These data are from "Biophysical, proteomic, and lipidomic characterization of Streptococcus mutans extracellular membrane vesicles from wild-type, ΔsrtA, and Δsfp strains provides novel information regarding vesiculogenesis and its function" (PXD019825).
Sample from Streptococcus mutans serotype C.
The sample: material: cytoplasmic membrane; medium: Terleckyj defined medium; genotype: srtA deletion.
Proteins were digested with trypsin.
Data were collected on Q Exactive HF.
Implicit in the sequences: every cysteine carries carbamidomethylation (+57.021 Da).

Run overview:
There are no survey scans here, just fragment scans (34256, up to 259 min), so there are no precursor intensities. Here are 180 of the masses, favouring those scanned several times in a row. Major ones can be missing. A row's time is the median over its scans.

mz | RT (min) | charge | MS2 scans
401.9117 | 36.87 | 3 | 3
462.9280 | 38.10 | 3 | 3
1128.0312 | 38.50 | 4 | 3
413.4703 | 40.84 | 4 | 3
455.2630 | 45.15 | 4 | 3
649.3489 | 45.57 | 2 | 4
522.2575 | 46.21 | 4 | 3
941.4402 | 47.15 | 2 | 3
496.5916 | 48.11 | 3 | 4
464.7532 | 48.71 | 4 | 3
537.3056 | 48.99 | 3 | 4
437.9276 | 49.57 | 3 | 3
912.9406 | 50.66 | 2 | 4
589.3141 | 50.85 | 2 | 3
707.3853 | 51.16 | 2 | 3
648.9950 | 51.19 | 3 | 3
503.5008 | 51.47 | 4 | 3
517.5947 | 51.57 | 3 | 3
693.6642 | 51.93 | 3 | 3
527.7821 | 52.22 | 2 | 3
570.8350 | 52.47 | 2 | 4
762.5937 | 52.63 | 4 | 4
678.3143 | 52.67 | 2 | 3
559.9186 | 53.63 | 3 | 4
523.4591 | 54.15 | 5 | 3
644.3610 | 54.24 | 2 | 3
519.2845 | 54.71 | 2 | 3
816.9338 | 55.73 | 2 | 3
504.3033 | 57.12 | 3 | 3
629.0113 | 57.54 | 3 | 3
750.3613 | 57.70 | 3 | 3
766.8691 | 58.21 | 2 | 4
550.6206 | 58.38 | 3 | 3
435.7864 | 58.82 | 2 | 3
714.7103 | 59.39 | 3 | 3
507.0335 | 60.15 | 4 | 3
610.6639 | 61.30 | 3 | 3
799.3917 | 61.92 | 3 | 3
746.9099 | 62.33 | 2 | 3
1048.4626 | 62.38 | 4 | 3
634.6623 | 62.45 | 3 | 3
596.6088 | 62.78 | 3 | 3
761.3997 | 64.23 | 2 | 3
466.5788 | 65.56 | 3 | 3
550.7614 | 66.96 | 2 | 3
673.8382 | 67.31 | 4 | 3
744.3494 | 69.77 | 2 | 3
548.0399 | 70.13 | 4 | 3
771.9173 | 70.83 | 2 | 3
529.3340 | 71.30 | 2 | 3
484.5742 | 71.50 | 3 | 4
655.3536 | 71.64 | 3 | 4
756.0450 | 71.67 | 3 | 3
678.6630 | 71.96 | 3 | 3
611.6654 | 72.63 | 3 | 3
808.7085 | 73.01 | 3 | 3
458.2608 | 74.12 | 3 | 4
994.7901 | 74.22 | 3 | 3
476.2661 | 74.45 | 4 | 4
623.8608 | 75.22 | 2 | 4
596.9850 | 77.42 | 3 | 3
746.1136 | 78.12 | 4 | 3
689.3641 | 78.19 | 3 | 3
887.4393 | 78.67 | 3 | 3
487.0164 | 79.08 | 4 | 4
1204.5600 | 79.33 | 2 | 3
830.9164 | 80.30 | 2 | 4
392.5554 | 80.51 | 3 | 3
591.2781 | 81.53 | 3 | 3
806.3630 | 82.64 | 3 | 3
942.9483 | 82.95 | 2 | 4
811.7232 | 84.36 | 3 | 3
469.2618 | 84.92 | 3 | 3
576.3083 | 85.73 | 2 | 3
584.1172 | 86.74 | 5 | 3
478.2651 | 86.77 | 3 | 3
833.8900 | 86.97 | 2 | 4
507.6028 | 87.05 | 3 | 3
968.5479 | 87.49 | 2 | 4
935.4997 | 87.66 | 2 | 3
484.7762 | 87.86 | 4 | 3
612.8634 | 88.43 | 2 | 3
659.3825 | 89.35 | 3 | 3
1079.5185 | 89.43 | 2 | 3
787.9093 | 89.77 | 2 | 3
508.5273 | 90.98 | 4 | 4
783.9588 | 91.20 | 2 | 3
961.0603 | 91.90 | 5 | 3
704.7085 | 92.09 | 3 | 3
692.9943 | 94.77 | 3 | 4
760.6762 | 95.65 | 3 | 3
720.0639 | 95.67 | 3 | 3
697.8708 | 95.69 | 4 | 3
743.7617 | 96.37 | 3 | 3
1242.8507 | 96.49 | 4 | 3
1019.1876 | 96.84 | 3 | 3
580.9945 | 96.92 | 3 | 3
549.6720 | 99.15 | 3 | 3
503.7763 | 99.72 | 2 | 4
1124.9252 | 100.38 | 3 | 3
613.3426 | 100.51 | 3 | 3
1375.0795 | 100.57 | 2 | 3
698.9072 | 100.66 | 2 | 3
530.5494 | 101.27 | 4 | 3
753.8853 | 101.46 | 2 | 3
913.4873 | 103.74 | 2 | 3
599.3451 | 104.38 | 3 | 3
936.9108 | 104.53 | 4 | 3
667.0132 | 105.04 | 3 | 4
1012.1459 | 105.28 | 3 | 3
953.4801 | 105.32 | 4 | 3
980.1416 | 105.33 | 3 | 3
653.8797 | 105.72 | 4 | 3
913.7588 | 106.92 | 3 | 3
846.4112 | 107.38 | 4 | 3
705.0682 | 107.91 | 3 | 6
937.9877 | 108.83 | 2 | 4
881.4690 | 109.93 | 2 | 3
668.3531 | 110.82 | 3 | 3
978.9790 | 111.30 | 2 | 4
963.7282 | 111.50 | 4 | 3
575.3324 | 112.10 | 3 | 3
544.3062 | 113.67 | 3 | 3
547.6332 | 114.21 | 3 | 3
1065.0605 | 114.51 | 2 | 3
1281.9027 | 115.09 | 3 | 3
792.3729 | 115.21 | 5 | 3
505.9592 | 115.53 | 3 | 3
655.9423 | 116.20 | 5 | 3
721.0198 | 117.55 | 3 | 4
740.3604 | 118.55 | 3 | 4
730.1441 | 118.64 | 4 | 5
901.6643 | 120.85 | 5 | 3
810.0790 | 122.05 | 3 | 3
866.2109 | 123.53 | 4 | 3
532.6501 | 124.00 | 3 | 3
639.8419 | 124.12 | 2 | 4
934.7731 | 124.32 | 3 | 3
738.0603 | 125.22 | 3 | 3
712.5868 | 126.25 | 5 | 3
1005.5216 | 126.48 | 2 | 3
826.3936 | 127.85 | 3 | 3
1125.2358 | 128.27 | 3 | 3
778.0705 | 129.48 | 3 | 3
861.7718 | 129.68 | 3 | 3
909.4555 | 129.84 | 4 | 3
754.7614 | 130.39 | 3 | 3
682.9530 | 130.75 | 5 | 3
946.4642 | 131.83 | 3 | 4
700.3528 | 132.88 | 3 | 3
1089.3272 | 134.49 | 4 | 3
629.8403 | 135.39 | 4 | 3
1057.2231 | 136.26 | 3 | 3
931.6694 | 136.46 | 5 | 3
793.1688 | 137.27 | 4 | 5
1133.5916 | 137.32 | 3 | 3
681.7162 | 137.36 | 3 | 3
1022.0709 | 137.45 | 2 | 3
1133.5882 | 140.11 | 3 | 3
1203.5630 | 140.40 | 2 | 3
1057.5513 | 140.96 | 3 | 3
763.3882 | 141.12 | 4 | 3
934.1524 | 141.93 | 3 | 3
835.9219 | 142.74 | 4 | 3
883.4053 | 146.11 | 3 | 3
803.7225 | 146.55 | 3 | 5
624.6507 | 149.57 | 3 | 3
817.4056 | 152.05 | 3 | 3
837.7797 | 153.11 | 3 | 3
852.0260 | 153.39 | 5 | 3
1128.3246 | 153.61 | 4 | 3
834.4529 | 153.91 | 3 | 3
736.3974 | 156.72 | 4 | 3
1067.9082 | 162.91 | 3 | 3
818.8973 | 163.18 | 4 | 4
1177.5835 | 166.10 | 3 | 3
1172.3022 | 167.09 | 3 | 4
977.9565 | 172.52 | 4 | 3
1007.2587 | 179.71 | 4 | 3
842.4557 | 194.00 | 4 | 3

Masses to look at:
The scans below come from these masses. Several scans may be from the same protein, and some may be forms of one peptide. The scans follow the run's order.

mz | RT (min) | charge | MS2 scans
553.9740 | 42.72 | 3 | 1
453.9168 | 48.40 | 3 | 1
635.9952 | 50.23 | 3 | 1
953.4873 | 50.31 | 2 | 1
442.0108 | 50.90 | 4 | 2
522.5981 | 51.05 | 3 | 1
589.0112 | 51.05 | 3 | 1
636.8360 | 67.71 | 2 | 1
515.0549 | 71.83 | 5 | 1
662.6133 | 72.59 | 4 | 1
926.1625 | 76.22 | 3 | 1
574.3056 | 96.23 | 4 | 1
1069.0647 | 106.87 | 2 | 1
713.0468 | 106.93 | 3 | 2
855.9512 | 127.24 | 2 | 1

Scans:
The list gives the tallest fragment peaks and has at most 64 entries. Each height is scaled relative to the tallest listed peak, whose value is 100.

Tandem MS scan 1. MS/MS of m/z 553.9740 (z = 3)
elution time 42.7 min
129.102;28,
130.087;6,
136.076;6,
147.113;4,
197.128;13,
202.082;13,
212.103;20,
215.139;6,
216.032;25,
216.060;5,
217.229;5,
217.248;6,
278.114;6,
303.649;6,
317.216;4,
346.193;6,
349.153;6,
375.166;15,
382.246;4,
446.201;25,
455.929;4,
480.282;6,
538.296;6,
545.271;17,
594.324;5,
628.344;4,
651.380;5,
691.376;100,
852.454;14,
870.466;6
Top candidate: ELKQGLSNVPNYAVK
Chance of being right: 90%
Other contenders: none close
Matched peaks:
y1 147.113
y3 317.216
y4 480.282
y5 594.324
y6 691.376
y6²⁺ 346.193
b8 870.466
y1-H2O 129.102
y1-NH3 130.087
b5-H2O 538.296
b6-H2O 651.380
b8-H2O 852.454
a2 215.139
int VP 197.128
int SN 202.082
int PN 212.103
int NY 278.114
int NYA 349.153
int PNY 375.166
int PNYA 446.201
int PNYAV 545.271
immonium Y 136.076

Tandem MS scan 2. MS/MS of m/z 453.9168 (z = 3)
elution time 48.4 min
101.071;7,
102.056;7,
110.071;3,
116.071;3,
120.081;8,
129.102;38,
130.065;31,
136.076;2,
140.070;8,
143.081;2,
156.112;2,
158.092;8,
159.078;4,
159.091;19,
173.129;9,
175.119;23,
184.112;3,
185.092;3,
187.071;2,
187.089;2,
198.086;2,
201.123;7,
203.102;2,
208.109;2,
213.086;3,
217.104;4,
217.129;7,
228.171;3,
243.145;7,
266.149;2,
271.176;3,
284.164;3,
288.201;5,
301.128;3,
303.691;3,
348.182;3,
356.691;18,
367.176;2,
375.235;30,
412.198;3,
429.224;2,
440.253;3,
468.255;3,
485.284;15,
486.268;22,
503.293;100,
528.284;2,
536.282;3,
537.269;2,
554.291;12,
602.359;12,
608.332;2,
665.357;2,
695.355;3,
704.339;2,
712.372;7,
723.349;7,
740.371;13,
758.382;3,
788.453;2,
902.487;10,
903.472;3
Top candidate: ETVKNWVQSIR
Chance of being right: 85%
Other contenders: none of these, 15%
Matched peaks:
y1 175.119
y2 288.201
y3 375.235
y4 503.293
y5 602.359
y6 788.453
y7 902.487
b6 758.382
b7²⁺ 429.224
y1-NH3 158.092
y2-NH3 271.176
y4-H2O 485.284
y4-NH3 486.268
y4-H2O²⁺ 243.145
b2-H2O 213.086
b4-H2O 440.253
b5-H2O 554.291
b6-H2O 740.371
a1 102.056
a2 203.102
int TV-CO 173.129
int TV 201.123
int VK 228.171
int NW 301.128
immonium Q 101.071
immonium W 159.091

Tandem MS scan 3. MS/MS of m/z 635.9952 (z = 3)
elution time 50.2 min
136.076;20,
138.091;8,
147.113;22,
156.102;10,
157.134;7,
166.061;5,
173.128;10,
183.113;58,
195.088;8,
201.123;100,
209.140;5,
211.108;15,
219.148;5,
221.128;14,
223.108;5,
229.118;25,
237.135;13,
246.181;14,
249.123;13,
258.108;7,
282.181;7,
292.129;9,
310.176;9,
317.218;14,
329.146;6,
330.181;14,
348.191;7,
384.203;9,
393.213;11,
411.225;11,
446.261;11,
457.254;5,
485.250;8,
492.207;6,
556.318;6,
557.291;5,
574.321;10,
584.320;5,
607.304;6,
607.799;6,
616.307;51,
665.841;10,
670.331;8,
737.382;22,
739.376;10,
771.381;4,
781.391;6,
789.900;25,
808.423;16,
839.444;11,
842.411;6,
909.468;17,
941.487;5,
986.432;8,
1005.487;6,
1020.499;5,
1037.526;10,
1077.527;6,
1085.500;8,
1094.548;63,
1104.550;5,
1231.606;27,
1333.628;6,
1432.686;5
Top candidate: EVVTFVHGQTAYQEAVK
Chance of being right: 99%
Other contenders: none close
Matched peaks:
y1 147.113
y2 246.181
y3 317.218
y4 446.261
y5 574.321
y6 737.382
y7 808.423
y8 909.468
y9 1037.526
y10 1094.548
y11 1231.606
y11²⁺ 616.307
y12²⁺ 665.841
y13²⁺ 739.376
y14²⁺ 789.900
b2 229.118
y5-NH3 557.291
y9-NH3 1020.499
y10-NH3 1077.527
y11-H2O²⁺ 607.304
y11-NH3²⁺ 607.799
y14-NH3²⁺ 781.391
b2-H2O 211.108
b3-H2O 310.176
b4-H2O 411.225
a2 201.123
int HG 195.088
int VH-CO 209.140
int TF-CO 221.128
int VH 237.135
int TF 249.123
int QE 258.108
int YQ 292.129
int QEA 329.146
int VTF-H2O 330.181
int VTF 348.191
int FVH 384.203
int TFVH 485.250
int AYQE 492.207
immonium Y 136.076

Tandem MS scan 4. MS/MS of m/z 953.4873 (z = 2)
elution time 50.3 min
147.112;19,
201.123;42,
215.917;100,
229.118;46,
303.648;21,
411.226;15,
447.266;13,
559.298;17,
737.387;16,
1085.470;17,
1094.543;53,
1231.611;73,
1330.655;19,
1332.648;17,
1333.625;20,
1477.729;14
The same neutral mass as scan 3, in a different charge state and at about the same time. The peaks in common include that scan's b2, y1, y6, y10 and y11.
Top candidate: EVVTFVHGQTAYQEAVK
Chance of being right: 99%
Other contenders: none close
Matched peaks:
y1 147.112
y6 737.387
y10 1094.543
y11 1231.611
y12 1330.655
y13 1477.729
b2 229.118
b12 1332.648
b4-H2O 411.226
a2 201.123

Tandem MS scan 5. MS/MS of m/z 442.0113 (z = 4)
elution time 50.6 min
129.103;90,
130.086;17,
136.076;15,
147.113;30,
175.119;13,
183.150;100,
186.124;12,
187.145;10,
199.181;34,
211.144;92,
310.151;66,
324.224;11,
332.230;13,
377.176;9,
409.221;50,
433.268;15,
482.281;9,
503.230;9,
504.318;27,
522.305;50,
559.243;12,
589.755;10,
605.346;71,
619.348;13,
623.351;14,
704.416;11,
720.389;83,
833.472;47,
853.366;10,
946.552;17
Top candidate: TAHVITVPLITDATGKK
Chance of being right: 99%
Other contenders: none close
Matched peaks:
y1 147.113
y3 332.230
y5 504.318
y6 619.348
y7 720.389
y8 833.472
y9 946.552
b3 310.151
b4 409.221
b5 522.305
b6 623.351
y1-H2O 129.103
y1-NH3 130.086
b6-H2O 605.346
b7-H2O 704.416
int PL-CO 183.150
int GK 186.124
int PL 211.144

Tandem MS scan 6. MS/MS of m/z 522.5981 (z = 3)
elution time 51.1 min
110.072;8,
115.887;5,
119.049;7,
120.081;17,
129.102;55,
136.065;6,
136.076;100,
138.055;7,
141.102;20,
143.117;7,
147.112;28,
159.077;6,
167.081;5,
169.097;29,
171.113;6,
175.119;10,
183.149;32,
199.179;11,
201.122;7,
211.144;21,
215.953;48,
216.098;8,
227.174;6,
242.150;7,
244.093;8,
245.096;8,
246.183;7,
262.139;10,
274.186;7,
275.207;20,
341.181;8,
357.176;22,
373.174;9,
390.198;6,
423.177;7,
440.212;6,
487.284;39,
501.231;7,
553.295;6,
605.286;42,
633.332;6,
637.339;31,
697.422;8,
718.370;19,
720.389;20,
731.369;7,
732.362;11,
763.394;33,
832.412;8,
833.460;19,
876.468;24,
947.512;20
Top candidate: IQDLTYNLSQQDK
Chance of being right: 99%
Other contenders: none close
Matched peaks:
y1 147.112
y2 262.139
y3 390.198
y5 605.286
y6 718.370
y7 832.412
b2 242.150
b3 357.176
y1-H2O 129.102
y3-NH3 373.174
y4-NH3 501.231
b5-H2O 553.295
immonium Y 136.076

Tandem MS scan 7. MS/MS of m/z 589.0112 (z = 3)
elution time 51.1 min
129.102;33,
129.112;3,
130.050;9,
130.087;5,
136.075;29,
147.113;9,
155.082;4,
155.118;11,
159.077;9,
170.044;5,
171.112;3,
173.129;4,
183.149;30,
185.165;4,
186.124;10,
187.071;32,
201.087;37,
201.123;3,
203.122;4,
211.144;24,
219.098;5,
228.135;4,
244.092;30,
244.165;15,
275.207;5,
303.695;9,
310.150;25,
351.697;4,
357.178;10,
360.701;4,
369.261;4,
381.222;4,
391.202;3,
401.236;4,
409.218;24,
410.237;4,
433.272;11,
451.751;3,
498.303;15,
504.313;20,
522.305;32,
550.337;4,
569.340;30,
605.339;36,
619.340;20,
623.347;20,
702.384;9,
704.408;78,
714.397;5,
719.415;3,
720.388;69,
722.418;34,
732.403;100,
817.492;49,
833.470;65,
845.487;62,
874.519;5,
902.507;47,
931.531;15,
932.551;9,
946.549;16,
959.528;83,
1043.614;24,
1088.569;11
The same neutral mass as scan 5, at another charge and at about the same time. The peaks in common include that scan's b5, b6, y1, y5, y6, y7, y8 and y9.
Top candidate: TAHVITVPLITDATGKK
Chance of being right: 99%
Other contenders: none close
Matched peaks:
y1 147.113
y2 275.207
y4 433.272
y5 504.313
y6 619.340
y7 720.388
y7²⁺ 360.701
y8 833.470
y9 946.549
y10 1043.614
b3 310.150
b4 409.218
b5 522.305
b6 623.347
b7 722.418
b8²⁺ 410.237
b9 932.551
y1-H2O 129.102
y1-NH3 130.087
y7-H2O 702.384
y7-H2O²⁺ 351.697
b2-H2O 155.082
b4-H2O 391.202
b6-H2O 605.339
b7-H2O 704.408
b8-H2O²⁺ 401.236
a4 381.222
int TG 159.077
int TV-CO 173.129
int PL-CO 183.149
int GK 186.124
int DA 187.071
int TV 201.123
int PL 211.144
Looks chimeric with: RVIEAYLGGEA/2 at m/z 589.31, with y2 219.098, b3 369.261, b4 498.303, b5 569.340, b6 732.403, b7 845.487, b8 902.507, b9 959.528, b10 1088.569

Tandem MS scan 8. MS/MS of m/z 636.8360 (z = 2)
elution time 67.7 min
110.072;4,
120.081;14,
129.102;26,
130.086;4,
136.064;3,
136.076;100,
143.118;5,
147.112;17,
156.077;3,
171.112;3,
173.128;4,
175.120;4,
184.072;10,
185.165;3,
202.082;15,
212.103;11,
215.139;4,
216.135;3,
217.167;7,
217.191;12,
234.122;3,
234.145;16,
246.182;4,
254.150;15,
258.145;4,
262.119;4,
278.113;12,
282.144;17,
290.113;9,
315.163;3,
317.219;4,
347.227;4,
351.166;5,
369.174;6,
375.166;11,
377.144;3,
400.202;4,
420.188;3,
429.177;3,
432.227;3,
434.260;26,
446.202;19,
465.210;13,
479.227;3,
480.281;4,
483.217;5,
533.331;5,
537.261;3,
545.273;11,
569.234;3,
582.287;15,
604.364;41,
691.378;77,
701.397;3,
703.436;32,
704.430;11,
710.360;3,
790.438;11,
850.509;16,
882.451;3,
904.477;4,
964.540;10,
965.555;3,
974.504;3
Against scan 1, the neutral mass is about 387.24 Da lighter. The peaks in common include that scan's y1, y3, y4 and y6. Shifted by that mass: scan 1's b8 to 483.217 (b5 here).
Top candidate: (pyro)-QGLSNVPNYAVK
Chance of being right: 95%
Other contenders: none close
Matched peaks:
y1 147.112
y2 246.182
y3 317.219
y4 480.281
y6 691.378
y7 790.438
y8 904.477
b3 282.144
b4 369.174
b5 483.217
b6 582.287
y1-H2O 129.102
y1-NH3 130.086
y9-NH3 974.504
b4-H2O 351.166
b5-H2O 465.210
a3 254.150
int GL-CO 143.118
int GL 171.112
int SN-H2O 184.072
int SN 202.082
int PN 212.103
int GLS 258.145
int NY 278.113
int LSN 315.163
int PNY 375.166
int PNYA 446.202
int PNYAV 545.273
immonium Y 136.076
Looks chimeric with: GSYNFVAVSLSK/2 at m/z 636.34, with y2 234.145, y3 347.227, y4 434.260, y5 533.331, b5 569.234, y6 604.364, y7 703.436, y9 964.540

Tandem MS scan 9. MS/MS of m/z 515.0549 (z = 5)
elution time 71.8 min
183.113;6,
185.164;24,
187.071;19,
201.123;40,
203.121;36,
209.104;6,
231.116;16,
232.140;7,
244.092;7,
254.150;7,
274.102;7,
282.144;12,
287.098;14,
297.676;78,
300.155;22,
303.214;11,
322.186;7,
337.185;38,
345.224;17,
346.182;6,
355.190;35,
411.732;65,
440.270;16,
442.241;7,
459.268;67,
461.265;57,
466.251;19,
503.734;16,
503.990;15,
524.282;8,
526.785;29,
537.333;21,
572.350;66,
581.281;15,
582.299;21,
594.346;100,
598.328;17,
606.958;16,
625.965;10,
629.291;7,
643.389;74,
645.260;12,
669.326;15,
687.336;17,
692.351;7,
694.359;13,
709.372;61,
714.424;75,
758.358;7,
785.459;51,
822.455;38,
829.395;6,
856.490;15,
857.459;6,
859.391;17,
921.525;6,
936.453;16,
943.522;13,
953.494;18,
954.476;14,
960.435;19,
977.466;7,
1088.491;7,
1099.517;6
Top candidate: not identified
Part of the spectrum fits: EGLMTTIHAYTGDQMVLDGPHRK/5 at m/z 514.85, with b2 187.071, b3 300.155, y2 303.214, y3 440.270, y5 594.346, y6 709.372, y7 822.455, y8 921.525, b9 954.476

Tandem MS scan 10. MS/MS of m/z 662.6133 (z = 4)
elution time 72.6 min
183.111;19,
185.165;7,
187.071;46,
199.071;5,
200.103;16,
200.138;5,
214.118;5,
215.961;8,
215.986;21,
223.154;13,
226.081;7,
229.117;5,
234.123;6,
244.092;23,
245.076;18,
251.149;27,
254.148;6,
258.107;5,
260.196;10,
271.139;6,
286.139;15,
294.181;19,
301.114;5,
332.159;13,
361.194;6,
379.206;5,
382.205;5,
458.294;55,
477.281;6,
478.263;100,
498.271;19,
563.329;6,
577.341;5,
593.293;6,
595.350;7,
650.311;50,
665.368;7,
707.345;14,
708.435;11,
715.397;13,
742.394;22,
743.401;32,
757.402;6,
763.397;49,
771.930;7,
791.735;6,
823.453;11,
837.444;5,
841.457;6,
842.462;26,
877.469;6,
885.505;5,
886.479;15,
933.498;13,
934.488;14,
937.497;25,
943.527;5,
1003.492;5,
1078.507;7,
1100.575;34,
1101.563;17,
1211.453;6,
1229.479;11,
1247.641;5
Top candidate: HLQLAGHKPYALVGGATGLIGDPSFK
Chance of being right: 99%
Other contenders: none close
Matched peaks:
y2 294.181
y4 478.263
y5 593.293
y6 650.311
y7 763.397
y7²⁺ 382.205
y9 933.498
b2 251.149
b3 379.206
b5 563.329
b7 757.402
b8 885.505
b12²⁺ 665.368
b15²⁺ 771.930
b18²⁺ 886.479
y16-NH3²⁺ 743.401
y19-NH3²⁺ 937.497
b3-H2O 361.194
b18-H2O²⁺ 877.469
a2 223.154
int VGG 214.118
int IGD 286.139
int PYA 332.159

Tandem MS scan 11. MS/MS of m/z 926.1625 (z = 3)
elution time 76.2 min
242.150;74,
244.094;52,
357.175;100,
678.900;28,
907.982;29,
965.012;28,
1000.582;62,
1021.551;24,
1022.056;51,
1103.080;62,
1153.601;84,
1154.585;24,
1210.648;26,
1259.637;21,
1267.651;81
Top candidate: IQDLTYNLSQQDKIDNELTVIRR selected as M+1
Chance of being right: 90%
Other contenders: none close
Matched peaks:
y8 1000.582
y11²⁺ 678.900
y15²⁺ 907.982
y17²⁺ 1021.551
y18²⁺ 1103.080
y19²⁺ 1153.601
y21²⁺ 1267.651
b2 242.150
b3 357.175
int QD 244.094
y17²⁺ 13C 1022.056

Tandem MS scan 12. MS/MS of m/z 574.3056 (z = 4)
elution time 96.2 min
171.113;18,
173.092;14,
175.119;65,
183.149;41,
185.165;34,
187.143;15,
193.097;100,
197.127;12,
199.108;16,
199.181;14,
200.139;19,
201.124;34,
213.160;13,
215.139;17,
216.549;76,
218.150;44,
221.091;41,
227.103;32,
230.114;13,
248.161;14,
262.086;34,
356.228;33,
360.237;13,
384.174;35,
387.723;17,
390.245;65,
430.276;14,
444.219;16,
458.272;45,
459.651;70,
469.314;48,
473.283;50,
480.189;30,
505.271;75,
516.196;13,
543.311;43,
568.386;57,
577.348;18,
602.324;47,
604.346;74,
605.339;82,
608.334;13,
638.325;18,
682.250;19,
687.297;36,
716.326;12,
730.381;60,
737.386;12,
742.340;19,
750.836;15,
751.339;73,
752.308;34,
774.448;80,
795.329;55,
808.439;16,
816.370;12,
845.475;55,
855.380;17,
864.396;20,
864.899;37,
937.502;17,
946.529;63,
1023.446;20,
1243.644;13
Top candidate: SNDNHNIVELLVTAGIVN(deam)SKR
Chance of being right: 98%
Other contenders: none close
Matched peaks:
y1 175.119
y3 390.245
y4 505.271
y5 604.346
y7 774.448
y7²⁺ 387.723
y8 845.475
y9 946.529
b6 682.250
b7 795.329
b9 1023.446
int TAG 230.114

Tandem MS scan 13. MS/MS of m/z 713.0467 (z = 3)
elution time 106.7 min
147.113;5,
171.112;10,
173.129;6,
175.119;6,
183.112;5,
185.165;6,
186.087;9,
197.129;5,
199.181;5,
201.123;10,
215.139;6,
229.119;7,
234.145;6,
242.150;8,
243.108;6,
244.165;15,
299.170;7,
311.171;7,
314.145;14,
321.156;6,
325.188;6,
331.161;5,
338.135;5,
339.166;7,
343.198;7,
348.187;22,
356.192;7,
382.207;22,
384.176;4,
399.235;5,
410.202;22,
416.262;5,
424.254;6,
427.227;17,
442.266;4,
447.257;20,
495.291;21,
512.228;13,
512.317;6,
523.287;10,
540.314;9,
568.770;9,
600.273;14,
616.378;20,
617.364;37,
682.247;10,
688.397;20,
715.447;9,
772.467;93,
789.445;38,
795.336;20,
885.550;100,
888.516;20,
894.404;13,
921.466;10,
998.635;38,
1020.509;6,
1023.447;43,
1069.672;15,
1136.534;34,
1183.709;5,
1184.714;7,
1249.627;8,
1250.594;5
Compared with scan 12, the neutral mass is about 157.08 Da lighter. Recurring here: scan 12's b6, b7 and b9. Moved by the same mass: scan 12's y4 to 348.187 (y3 here), y7 to 617.364 (y6 here), y8 to 688.397 (y7 here), y9 to 789.445 (y8 here).
Top candidate: SNDNHNIVELLVTAGIVNSK
Chance of being right: 99%
Other contenders: none close
Matched peaks:
y1 147.113
y2 234.145
y3 348.187
y4 447.257
y6 617.364
y7 688.397
y8 789.445
y9 888.516
b6 682.247
b7 795.336
b8 894.404
b9 1023.447
b9²⁺ 512.228
b10 1136.534
b10²⁺ 568.770
b11 1249.627
y3-NH3 331.161
int AGI 242.150
int TAGI 343.198

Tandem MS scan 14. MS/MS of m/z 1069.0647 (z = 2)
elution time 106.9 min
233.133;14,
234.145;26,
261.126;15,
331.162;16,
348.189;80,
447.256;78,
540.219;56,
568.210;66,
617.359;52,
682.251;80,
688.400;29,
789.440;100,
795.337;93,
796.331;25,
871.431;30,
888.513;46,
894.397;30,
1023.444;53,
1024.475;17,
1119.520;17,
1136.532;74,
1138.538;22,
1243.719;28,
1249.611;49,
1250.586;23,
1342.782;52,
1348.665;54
The same neutral mass as scan 13, at another charge and at about the same time. Recurring here: that scan's b11, y2, y3, y4, y6, y7, y8 and y9.
Top candidate: SNDNHNIVELLVTAGIVNSK
Chance of being right: 99%
Other contenders: none close
Matched peaks:
y2 234.145
y3 348.189
y4 447.256
y6 617.359
y7 688.400
y8 789.440
y9 888.513
y12 1243.719
y13 1342.782
b5 568.210
b6 682.251
b7 795.337
b8 894.397
b9 1023.444
b10 1136.532
b11 1249.611
b12 1348.665
y3-NH3 331.162
b10-NH3 1119.520

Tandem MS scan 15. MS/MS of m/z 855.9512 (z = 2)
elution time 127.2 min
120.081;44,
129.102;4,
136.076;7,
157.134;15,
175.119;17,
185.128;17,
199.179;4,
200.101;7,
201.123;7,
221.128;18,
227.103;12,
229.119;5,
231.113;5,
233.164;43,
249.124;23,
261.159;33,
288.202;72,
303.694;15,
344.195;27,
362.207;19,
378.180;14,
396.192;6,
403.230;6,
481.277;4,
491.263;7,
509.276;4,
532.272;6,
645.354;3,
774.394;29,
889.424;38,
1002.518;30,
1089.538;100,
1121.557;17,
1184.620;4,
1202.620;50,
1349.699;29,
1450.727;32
Top candidate: IFTFLSLDEIEDIR
Chance of being right: 99%
Other contenders: none close
Matched peaks:
y1 175.119
y2 288.202
y3 403.230
y4 532.272
y5 645.354
y6 774.394
y7 889.424
y8 1002.518
y9 1089.538
y10 1202.620
y11 1349.699
y12 1450.727
b2 261.159
b3 362.207
b4 509.276
y10-H2O 1184.620
b3-H2O 344.195
b4-H2O 491.263
a2 233.164
a4 481.277
int LS 201.123
int FT-CO 221.128
int LD 229.119
int FT-H2O 231.113
int FT 249.124
int FTF-H2O 378.180
int FTF 396.192
immonium F 120.081

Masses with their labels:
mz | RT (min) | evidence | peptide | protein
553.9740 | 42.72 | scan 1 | ELKQGLSNVPNYAVK | tyrS
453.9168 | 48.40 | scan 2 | ETVKNWVQSIR | -
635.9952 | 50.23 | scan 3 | EVVTFVHGQTAYQEAVK | tyrS
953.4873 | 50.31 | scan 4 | EVVTFVHGQTAYQEAVK | tyrS
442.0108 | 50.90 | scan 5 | TAHVITVPLITDATGKK | tyrS
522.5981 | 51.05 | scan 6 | IQDLTYNLSQQDK | tyrS
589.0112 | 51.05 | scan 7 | TAHVITVPLITDATGKK | tyrS
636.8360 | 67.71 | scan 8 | (pyro)-QGLSNVPNYAVK | tyrS
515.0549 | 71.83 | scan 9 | unassigned | -
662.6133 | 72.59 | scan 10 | HLQLAGHKPYALVGGATGLIGDPSFK | tyrS
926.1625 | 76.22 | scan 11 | IQDLTYNLSQQDKIDNELTVIRR selected as M+1 | tyrS
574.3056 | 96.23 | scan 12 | SNDNHNIVELLVTAGIVN(deam)SKR | tyrS
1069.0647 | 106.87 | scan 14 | SNDNHNIVELLVTAGIVNSK | tyrS
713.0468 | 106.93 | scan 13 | SNDNHNIVELLVTAGIVNSK | tyrS
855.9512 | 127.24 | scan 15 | IFTFLSLDEIEDIR | tyrS

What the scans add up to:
- Scans 1, 3, 4, 5, 6, 7, 8, 10, 11, 12, 13, 14 and 15: 10 peptides of Tyrosine--tRNA ligase (tyrS, Q8DS44). These scans cover residues 57-82, 213-229, 268-281, 300-316, 333-368 and 386-408 of its 418 residues.